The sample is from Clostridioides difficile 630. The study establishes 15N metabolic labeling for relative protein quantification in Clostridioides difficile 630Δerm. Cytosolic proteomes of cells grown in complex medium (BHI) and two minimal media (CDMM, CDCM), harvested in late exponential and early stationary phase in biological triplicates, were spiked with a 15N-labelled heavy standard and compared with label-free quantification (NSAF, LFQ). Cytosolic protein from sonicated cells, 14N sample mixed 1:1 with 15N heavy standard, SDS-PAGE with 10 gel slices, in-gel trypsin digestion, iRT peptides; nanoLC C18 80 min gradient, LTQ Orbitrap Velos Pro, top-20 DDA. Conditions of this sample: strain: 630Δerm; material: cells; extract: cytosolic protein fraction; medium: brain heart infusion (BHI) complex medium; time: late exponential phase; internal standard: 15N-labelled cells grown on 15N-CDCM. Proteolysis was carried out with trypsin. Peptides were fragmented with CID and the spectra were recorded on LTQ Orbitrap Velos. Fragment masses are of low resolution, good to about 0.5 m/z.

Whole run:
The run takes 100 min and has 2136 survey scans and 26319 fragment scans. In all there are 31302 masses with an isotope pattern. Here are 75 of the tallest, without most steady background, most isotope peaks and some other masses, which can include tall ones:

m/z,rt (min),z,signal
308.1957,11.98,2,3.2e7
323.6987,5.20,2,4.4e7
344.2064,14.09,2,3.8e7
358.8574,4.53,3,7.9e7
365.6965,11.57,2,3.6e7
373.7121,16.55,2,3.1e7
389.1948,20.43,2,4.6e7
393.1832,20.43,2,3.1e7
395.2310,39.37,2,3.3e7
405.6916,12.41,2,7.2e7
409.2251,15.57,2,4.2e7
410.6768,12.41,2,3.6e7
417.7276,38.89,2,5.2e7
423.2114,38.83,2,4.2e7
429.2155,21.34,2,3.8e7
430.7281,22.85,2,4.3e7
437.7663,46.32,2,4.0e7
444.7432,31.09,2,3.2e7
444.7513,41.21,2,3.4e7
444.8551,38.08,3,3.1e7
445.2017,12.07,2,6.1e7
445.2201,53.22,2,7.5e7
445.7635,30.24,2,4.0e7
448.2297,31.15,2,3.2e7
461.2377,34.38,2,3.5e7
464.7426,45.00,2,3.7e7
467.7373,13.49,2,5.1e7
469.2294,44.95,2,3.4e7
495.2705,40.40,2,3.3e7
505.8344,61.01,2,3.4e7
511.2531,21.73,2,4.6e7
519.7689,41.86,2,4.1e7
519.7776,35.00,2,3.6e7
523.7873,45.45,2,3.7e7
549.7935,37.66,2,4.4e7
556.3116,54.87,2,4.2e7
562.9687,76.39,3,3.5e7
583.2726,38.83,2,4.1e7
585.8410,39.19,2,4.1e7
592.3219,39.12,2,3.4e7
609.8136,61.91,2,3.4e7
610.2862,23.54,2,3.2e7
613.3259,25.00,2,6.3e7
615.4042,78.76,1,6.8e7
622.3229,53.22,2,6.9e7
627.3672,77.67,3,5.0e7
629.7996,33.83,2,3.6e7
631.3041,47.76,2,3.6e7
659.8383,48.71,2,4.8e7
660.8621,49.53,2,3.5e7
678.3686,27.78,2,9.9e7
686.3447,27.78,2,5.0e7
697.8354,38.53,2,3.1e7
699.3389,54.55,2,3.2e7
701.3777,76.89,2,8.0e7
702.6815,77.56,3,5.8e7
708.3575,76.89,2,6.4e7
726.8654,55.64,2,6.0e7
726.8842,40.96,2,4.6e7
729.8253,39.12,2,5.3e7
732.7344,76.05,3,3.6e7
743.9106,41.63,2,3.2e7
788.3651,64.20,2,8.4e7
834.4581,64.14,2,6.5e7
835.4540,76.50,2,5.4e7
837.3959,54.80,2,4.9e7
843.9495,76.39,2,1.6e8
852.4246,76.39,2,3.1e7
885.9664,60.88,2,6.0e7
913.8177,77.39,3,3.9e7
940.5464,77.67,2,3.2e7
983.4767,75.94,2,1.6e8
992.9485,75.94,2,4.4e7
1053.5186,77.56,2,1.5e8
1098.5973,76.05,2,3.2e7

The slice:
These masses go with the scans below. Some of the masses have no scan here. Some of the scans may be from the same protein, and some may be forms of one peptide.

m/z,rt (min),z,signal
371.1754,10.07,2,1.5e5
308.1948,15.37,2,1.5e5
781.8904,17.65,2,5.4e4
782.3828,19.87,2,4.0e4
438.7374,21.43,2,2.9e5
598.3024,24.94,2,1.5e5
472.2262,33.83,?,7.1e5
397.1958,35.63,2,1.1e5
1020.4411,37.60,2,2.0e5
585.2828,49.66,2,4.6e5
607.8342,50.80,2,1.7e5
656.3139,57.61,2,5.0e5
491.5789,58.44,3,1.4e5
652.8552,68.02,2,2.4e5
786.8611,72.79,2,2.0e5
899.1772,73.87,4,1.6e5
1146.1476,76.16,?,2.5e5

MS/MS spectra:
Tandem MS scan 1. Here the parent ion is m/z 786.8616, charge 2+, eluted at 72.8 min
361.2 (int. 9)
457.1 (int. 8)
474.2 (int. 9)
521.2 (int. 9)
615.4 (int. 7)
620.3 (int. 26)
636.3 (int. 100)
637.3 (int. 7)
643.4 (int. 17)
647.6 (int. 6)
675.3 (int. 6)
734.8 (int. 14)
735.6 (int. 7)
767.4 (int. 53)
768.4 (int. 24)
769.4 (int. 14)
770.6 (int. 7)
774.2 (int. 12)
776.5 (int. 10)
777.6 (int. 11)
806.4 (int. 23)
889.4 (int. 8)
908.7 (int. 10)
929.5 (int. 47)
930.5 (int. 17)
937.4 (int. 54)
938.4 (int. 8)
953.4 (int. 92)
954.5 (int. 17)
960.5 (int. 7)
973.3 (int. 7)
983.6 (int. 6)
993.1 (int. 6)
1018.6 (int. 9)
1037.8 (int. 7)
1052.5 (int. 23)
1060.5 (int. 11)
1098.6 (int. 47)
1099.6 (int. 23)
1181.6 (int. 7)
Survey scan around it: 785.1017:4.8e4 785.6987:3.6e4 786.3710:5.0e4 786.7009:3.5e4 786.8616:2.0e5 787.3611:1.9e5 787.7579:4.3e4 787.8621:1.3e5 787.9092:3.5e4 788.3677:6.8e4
Peptide matches:
#1 YDLEVWMPSYNR (0.99)
From: Serine--tRNA ligase (serS1, Q18C97)
What each peak is: 521.2 -> b4+; 620.3 -> b5+; 636.3 -> y5+; 637.3 -> y5+ isotope; 767.4 -> y6+; 768.4 -> y6+ isotope; 806.4 -> b6+; 937.4 -> b7+; 938.4 -> b7+ isotope; 953.4 -> y7+; 954.5 -> y7+ isotope; 1052.5 -> y8+; 1181.6 -> y9+

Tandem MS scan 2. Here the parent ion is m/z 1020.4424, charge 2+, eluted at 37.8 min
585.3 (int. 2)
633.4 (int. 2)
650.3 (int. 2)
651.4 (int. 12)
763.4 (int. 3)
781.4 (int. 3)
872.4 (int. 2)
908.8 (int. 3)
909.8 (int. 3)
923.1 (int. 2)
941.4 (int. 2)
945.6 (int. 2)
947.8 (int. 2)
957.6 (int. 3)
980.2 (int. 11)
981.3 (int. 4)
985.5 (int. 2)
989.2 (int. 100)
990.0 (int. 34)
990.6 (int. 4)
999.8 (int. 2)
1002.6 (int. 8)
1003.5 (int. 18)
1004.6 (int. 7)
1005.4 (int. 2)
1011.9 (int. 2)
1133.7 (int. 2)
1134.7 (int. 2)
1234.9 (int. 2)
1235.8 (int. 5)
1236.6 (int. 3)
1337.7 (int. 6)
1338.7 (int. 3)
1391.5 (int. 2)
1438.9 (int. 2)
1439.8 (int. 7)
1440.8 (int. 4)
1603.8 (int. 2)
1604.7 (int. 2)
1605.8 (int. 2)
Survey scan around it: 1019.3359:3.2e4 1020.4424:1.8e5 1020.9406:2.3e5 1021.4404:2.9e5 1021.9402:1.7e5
Peptide matches: not identified

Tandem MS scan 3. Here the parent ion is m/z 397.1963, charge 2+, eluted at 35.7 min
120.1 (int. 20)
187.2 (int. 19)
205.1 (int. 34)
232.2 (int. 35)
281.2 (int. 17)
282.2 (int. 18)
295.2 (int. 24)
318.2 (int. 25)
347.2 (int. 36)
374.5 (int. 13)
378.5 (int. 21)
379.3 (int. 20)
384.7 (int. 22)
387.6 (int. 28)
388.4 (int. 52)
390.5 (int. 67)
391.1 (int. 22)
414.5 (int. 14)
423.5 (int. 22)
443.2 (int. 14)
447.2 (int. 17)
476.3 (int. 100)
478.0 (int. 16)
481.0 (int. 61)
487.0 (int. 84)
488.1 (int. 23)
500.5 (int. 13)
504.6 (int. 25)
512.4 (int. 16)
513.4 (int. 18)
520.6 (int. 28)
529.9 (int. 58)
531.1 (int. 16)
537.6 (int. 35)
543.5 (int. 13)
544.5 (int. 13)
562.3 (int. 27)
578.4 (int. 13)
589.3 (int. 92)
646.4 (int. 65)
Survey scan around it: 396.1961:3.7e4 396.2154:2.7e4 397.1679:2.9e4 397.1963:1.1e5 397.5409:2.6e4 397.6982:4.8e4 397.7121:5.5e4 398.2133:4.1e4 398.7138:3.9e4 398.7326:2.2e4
Peptide matches:
#1 FGLEDGR (0.99)
From: RNA polymerase sigma factor SigA (sigA1, Q18BX5)
What each peak is: 187.2 -> b2-H2O+; 205.1 -> b2+; 232.2 -> y2+; 295.2 -> y5++; 318.2 -> b3+; 347.2 -> y3+; 388.4 -> p-H2O++; 447.2 -> b4+; 476.3 -> y4+; 562.3 -> b5+; 589.3 -> y5+; 646.4 -> y6+

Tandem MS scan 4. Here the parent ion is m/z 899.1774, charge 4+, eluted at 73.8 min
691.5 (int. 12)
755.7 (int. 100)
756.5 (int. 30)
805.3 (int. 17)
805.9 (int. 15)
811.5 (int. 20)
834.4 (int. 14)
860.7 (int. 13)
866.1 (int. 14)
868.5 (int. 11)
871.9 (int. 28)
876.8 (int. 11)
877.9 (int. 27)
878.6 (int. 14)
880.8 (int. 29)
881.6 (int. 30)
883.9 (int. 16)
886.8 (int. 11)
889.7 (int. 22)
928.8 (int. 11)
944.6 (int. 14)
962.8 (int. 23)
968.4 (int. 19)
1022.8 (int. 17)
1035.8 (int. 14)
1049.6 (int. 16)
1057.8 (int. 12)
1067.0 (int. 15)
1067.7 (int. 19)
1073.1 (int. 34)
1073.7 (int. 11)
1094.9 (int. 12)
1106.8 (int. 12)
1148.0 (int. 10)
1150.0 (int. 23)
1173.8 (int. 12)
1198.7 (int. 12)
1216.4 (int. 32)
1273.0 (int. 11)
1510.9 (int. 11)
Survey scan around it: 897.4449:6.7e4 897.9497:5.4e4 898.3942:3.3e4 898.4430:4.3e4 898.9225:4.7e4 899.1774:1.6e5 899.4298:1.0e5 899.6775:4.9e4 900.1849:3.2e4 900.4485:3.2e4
Peptide matches:
#1 GHITNSANEVVAEATEKYENSADLSAEANSITEK at M+1 (0.40)
#2 GHTTNSANEVVAEAIEKYENSADLSAEANSITEK at M+1 (0.20)
#3 GHITN(deam)SANEVVAEATEKYENSADLSAEANSITEK (0.05)
#4 GHITNSAN(deam)EVVAEATEKYENSADLSAEANSITEK (0.05)
From: Cell wall binding protein cwp2 (cwp2, Q183M5), if the peptide is right
What each peak is (first sequence): 691.5 -> y6+; 876.8 -> b17++; 877.9 -> b25+++; 944.6 -> b27+++ or y9-H2O+; 968.4 -> b28+++; 1022.8 -> b19++; 1049.6 -> y10+; 1073.1 -> b31+++; 1106.8 -> b32+++; 1216.4 -> b23++; 1273.0 -> b24++

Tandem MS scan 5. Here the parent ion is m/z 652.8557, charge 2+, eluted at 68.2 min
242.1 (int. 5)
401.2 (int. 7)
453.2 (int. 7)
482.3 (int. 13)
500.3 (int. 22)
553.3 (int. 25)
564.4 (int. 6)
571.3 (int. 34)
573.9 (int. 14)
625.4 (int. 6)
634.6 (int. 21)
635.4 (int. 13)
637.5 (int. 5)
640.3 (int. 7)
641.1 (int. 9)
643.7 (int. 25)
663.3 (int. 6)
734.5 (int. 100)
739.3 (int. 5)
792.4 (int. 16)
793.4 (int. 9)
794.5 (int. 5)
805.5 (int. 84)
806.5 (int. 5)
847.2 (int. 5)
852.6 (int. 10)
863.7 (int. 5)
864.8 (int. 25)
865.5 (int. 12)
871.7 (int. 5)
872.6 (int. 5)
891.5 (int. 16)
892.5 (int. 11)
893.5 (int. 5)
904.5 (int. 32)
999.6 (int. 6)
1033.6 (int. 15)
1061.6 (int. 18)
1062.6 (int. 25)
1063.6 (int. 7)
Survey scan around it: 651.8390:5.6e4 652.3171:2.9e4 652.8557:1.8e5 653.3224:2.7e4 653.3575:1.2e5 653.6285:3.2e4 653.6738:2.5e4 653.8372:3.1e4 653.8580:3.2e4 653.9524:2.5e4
Peptide matches:
#1 GTIEVAPLAFMR (0.99)
From: PhoH-like protein (CD630_24411, Q182C7)
What each peak is: 401.2 -> b4+; 453.2 -> y3+; 482.3 -> b5-H2O+; 500.3 -> b5+; 553.3 -> b6-H2O+; 571.3 -> b6+; 573.9 -> y10++; 637.5 -> y5+; 643.7 -> p-H2O++; 734.5 -> y6+; 805.5 -> y7+; 806.5 -> y7+ isotope; 852.6 -> b9+; 904.5 -> y8+; 999.6 -> b10+; 1033.6 -> y9+

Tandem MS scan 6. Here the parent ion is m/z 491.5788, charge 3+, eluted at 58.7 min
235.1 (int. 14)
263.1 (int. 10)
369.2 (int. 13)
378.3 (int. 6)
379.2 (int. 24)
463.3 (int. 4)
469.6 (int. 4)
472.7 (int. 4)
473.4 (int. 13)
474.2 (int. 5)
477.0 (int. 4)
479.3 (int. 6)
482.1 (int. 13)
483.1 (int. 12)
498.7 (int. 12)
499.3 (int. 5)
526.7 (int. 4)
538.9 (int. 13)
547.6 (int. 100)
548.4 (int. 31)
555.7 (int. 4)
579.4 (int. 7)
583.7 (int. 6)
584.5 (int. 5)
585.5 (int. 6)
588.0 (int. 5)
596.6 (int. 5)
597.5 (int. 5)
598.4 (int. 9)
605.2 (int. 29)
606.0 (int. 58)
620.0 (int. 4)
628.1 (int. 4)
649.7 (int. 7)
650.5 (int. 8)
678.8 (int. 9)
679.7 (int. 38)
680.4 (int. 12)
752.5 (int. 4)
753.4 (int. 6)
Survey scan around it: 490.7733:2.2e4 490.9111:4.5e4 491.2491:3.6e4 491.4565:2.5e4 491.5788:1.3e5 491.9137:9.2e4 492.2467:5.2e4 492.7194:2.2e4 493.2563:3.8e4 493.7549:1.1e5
Peptide matches:
#1 FSYIPATSEDKSK (0.85)
From: Multifunctional fusion protein (gcvTPA, Q186L1)
What each peak is: 235.1 -> b2+; 482.1 -> y9++; 498.7 -> b9++; 547.6 -> b10-H2O++; 606.0 -> y5+; 620.0 -> y11++

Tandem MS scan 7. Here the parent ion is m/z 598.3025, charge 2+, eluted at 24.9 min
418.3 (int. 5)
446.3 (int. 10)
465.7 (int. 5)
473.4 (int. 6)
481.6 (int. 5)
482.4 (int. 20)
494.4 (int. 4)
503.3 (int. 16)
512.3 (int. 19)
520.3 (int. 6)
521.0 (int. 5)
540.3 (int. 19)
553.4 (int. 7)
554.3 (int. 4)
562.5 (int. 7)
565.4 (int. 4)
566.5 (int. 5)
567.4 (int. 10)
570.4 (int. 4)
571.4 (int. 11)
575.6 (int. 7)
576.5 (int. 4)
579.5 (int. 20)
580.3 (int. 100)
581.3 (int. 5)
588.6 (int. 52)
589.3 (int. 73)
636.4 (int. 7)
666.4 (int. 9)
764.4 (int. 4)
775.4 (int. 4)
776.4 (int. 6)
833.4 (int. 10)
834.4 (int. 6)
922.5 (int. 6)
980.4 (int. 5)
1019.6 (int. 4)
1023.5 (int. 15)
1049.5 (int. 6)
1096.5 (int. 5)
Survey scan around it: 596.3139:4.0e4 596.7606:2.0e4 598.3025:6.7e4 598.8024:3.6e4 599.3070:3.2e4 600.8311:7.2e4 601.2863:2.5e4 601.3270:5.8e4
Peptide matches: no peptide assigned

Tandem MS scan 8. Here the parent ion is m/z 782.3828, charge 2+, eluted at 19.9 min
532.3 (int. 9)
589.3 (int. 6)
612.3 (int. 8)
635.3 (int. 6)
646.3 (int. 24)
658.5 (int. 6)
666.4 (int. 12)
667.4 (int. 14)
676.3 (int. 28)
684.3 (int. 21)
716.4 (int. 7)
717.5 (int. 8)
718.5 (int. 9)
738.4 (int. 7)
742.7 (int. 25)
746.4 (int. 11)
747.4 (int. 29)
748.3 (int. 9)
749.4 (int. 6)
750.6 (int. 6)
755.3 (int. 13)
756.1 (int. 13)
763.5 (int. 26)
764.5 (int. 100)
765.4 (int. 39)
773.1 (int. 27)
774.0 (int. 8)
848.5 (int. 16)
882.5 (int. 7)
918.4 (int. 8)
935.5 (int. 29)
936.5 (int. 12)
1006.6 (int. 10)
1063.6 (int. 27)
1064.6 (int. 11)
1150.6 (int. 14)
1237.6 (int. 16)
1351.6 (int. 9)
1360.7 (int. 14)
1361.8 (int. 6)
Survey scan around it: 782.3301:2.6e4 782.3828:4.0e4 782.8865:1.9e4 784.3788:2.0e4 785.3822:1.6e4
Peptide matches:
#1 VINSSGASTTGGNN(deam)VGK (0.50)
#2 VINSSGASTTGGN(deam)NVGK (0.45)
Positional isomers that this scan does not fully resolve.
From: PTS system, fructose-like IIC component (CD630_24860, Q182H2)
What each peak is (first sequence): 532.3 -> y5+; 589.3 -> y6+; 612.3 -> b7-NH3+; 646.3 -> y7+; 667.4 -> y15-H2O++; 676.3 -> y15++; 716.4 -> b8+; 747.4 -> y8+; 748.3 -> y8+ isotope; 848.5 -> y9+; 935.5 -> y10+; 936.5 -> y10+ isotope; 1006.6 -> y11+; 1063.6 -> y12+; 1064.6 -> y12+ isotope; 1150.6 -> y13+; 1237.6 -> y14+; 1351.6 -> y15+; 1360.7 -> b15+; 1361.8 -> b15+ isotope

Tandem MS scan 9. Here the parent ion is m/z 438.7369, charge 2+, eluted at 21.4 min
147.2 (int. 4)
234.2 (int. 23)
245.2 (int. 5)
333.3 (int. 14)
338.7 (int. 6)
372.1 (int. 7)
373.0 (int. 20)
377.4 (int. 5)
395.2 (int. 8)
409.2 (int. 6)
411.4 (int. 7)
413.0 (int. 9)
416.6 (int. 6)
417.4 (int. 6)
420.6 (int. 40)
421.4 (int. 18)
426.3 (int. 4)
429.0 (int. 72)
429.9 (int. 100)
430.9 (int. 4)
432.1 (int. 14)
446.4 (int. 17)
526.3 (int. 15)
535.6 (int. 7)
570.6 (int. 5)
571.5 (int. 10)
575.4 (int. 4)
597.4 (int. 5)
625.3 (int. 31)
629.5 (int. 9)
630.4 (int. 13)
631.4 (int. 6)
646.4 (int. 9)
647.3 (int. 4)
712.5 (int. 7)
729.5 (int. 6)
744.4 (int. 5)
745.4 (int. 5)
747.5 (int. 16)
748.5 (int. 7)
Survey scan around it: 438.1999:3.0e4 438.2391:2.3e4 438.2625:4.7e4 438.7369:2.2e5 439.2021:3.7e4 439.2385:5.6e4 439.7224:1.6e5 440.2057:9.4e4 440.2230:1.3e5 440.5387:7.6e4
Peptide matches:
#1 EATELVSK (0.99)
From: Cell wall binding protein cwp2 (cwp2, Q183M5)
What each peak is: 147.2 -> y1+; 234.2 -> y2+; 333.3 -> y3+; 413.0 -> b4-H2O+; 429.9 -> p-H2O++; 446.4 -> y4+; 526.3 -> b5-H2O+; 575.4 -> y5+; 625.3 -> b6-H2O+; 712.5 -> b7-H2O+; 729.5 -> y7-H2O+; 747.5 -> y7+; 748.5 -> y7+ isotope

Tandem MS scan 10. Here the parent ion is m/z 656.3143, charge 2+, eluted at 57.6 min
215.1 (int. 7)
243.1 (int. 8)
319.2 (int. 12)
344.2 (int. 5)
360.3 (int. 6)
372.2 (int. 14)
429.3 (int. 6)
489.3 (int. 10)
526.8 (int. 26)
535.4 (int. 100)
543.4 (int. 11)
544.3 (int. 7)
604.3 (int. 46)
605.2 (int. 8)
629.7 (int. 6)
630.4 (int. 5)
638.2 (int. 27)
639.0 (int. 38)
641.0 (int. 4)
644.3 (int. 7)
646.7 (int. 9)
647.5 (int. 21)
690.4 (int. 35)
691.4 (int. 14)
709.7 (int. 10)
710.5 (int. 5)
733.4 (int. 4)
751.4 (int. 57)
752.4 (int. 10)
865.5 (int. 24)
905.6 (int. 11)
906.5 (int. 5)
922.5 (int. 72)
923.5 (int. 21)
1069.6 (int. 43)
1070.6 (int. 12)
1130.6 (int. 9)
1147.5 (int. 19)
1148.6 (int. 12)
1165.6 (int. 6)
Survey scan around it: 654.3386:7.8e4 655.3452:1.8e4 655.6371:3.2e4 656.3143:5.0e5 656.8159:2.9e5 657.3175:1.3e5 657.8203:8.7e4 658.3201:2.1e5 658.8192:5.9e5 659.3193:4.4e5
Peptide matches:
#1 ELFGNFDENVK (0.99)
From: PhoH-like protein (CD630_24411, Q182C7)
What each peak is: 215.1 -> a2+; 243.1 -> b2+; 360.3 -> y3+; 372.2 -> b3-H2O+; 429.3 -> b4-H2O+; 489.3 -> y4+; 535.4 -> y9++; 543.4 -> b5-H2O+; 604.3 -> y5+; 605.2 -> y5+ isotope; 647.5 -> p-H2O++; 690.4 -> b6-H2O+; 733.4 -> y6-H2O+; 751.4 -> y6+; 752.4 -> y6+ isotope; 865.5 -> y7+; 922.5 -> y8+; 923.5 -> y8+ isotope; 1069.6 -> y9+; 1070.6 -> y9+ isotope; 1147.5 -> b10-H2O+

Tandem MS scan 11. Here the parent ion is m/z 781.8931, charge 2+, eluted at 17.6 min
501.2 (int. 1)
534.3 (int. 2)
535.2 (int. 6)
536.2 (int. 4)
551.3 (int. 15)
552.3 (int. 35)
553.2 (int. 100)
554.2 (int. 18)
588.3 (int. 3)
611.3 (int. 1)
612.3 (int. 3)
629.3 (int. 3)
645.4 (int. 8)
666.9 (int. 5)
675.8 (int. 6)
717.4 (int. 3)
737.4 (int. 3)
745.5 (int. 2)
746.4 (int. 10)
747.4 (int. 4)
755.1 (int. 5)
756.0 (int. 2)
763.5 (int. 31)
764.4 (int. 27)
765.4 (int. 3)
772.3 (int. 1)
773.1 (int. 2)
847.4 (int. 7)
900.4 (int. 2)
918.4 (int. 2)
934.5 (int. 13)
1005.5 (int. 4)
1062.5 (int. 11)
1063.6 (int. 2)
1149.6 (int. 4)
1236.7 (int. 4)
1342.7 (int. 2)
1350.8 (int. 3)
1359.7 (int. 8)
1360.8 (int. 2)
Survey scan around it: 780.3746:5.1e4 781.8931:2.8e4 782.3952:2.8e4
Peptide matches:
#1 VINSSGASTTGGNNVGK (0.99)
From: PTS system, fructose-like IIC component (CD630_24860, Q182H2)
What each peak is: 588.3 -> y6+; 611.3 -> b7-H2O+; 612.3 -> b7-NH3+; 629.3 -> b7+; 645.4 -> y7+; 666.9 -> y15-H2O++; 675.8 -> y15++; 746.4 -> y8+; 747.4 -> y8+ isotope; 773.1 -> p-H2O++; 847.4 -> y9+; 900.4 -> b10-H2O+; 918.4 -> b10+; 934.5 -> y10+; 1005.5 -> y11+; 1062.5 -> y12+; 1063.6 -> y12+ isotope; 1149.6 -> y13+; 1236.7 -> y14+; 1342.7 -> b15-NH3+; 1350.8 -> y15+; 1359.7 -> b15+; 1360.8 -> b15+ isotope

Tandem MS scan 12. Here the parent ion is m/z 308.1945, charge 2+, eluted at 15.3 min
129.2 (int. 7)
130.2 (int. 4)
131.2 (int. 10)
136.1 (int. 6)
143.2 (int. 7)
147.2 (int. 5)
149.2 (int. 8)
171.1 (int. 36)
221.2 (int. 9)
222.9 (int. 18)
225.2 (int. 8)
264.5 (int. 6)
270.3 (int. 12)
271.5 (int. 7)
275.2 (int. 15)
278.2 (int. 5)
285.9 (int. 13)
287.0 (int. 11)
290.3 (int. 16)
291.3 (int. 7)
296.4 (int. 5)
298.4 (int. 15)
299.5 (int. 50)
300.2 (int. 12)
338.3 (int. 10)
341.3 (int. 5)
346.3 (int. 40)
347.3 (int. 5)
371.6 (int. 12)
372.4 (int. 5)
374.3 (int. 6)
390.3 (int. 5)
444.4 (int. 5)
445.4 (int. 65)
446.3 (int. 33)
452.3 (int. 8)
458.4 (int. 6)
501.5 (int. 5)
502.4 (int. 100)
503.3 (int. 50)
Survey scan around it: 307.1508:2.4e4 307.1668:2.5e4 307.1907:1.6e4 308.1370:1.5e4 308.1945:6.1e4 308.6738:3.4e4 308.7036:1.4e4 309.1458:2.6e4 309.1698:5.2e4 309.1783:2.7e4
Peptide matches:
#1 LGVAGAK (0.99)
From: Cell wall binding protein cwp2 (cwp2, Q183M5)
What each peak is: 129.2 -> y1-H2O+; 143.2 -> a2+; 147.2 -> y1+; 171.1 -> b2+; 270.3 -> b3+; 275.2 -> y3+; 299.5 -> p-H2O++; 341.3 -> b4+; 346.3 -> y4+; 445.4 -> y5+; 502.4 -> y6+

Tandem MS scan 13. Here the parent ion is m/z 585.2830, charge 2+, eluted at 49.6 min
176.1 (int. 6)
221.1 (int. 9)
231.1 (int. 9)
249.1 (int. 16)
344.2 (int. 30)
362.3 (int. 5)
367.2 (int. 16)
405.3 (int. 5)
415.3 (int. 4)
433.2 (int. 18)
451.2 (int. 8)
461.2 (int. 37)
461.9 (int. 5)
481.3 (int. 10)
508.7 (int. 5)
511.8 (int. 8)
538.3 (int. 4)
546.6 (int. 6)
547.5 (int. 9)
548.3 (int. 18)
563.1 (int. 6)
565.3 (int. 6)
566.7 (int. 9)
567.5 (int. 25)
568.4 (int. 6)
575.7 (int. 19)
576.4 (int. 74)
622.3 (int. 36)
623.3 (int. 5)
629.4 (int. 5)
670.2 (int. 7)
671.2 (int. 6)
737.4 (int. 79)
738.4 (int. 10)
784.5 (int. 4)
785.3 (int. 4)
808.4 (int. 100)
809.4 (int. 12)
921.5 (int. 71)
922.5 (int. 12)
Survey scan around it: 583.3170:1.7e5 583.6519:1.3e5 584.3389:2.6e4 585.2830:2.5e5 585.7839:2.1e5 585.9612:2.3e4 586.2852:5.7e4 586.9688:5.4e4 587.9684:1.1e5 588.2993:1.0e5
Peptide matches:
#1 FTIADGNFER (0.99)
From: PhoH-like protein (CD630_24411, Q182C7)
What each peak is: 221.1 -> a2+; 231.1 -> b2-H2O+; 249.1 -> b2+; 344.2 -> b3-H2O+; 362.3 -> b3+; 405.3 -> a4+; 415.3 -> b4-H2O+; 433.2 -> b4+ or y3-H2O+; 451.2 -> y3+; 461.2 -> y8++; 511.8 -> y9++; 548.3 -> b5+; 565.3 -> y4+; 576.4 -> p-H2O++; 622.3 -> y5+; 623.3 -> y5+ isotope; 737.4 -> y6+; 738.4 -> y6+ isotope; 808.4 -> y7+; 809.4 -> y7+ isotope; 921.5 -> y8+; 922.5 -> y8+ isotope

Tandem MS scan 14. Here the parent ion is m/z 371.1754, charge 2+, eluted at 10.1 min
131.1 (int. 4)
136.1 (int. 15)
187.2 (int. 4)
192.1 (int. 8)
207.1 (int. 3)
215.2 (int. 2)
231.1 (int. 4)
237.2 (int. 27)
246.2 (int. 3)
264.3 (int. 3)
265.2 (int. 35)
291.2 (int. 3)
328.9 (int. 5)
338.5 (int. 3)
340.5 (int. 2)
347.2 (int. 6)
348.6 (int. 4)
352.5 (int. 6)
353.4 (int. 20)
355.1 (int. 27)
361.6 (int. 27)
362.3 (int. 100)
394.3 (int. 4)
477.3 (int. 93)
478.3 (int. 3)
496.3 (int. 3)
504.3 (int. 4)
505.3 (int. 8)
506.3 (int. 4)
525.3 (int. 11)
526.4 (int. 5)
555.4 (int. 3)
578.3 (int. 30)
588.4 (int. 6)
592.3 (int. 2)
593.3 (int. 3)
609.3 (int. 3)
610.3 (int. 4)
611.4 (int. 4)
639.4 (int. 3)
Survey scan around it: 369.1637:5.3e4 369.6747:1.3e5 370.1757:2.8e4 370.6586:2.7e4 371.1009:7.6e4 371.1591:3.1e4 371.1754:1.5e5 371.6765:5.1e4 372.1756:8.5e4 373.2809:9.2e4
Peptide matches:
#1 YTDASGK (0.95)
From: Cell wall binding protein cwp2 (cwp2, Q183M5)
What each peak is: 187.2 -> y2-NH3+; 237.2 -> a2+; 265.2 -> b2+; 291.2 -> y3+; 477.3 -> y5+; 478.3 -> y5+ isotope; 578.3 -> y6+

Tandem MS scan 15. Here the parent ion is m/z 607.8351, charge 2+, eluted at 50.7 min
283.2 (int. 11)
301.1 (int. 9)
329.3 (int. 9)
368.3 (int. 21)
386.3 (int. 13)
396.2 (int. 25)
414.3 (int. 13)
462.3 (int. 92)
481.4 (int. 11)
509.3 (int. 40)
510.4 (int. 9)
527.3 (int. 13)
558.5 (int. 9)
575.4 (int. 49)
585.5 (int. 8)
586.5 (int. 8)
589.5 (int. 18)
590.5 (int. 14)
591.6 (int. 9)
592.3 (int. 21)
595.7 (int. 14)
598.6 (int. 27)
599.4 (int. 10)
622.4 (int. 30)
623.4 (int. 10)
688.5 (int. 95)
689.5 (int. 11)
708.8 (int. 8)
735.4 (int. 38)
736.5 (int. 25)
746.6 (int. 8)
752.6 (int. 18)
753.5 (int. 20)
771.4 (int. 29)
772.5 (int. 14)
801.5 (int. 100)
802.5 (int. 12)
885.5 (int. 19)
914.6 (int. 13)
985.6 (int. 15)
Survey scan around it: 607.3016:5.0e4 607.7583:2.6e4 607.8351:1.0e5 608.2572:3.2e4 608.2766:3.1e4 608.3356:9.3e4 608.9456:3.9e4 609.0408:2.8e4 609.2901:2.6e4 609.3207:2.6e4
Peptide matches:
#1 EGNIILIGEEK (0.99)
From: PhoH-like protein (CD630_24411, Q182C7)
What each peak is: 283.2 -> b3-H2O+; 301.1 -> b3+; 386.3 -> a4+; 396.2 -> b4-H2O+; 414.3 -> b4+; 462.3 -> y4+; 509.3 -> b5-H2O+; 527.3 -> b5+; 575.4 -> y5+; 622.4 -> b6-H2O+; 688.5 -> y6+; 689.5 -> y6+ isotope; 735.4 -> b7-H2O+; 753.5 -> b7+; 801.5 -> y7+; 802.5 -> y7+ isotope; 914.6 -> y8+

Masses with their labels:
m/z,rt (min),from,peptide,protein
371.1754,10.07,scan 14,YTDASGK,cwp2
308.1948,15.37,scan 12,LGVAGAK,cwp2
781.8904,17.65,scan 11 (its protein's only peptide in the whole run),VINSSGASTTGGNNVGK,"PTS system, fructose-like IIC component (Q182H2) (rests on one peptide)"
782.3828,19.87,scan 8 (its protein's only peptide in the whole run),VINSSGASTTGGNN(deam)VGK (site uncertain),"PTS system, fructose-like IIC component (Q182H2) (rests on one peptide)"
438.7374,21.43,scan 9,EATELVSK,cwp2
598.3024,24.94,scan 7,unassigned,-
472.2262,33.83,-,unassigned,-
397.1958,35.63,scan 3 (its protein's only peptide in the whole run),FGLEDGR,sigA1 (rests on one peptide)
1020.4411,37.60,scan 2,unassigned,-
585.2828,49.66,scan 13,FTIADGNFER,PhoH-like protein (Q182C7)
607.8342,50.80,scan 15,EGNIILIGEEK,PhoH-like protein (Q182C7)
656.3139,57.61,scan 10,ELFGNFDENVK,PhoH-like protein (Q182C7)
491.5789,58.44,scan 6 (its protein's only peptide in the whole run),FSYIPATSEDKSK,gcvTPA (rests on one peptide)
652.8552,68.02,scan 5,GTIEVAPLAFMR,PhoH-like protein (Q182C7)
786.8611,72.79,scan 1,YDLEVWMPSYNR,serS1
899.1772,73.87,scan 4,GHITNSANEVVAEATEKYENSADLSAEANSITEK at M+1 (only a guess),"cwp2, if the peptide is right"
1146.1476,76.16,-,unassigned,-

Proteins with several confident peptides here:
- Scans 5, 10, 13 and 15: 4 peptides of PhoH-like protein (CD630_24411, Q182C7). These scans cover residues 7-27, 41-51 and 210-221 of its 338 residues.
- Scans 9, 12 and 14: 3 peptides of Cell wall binding protein cwp2 (cwp2, Q183M5). These scans cover residues 39-46, 219-225 and 290-296 of its 623 residues. Scan 4 may belong here too.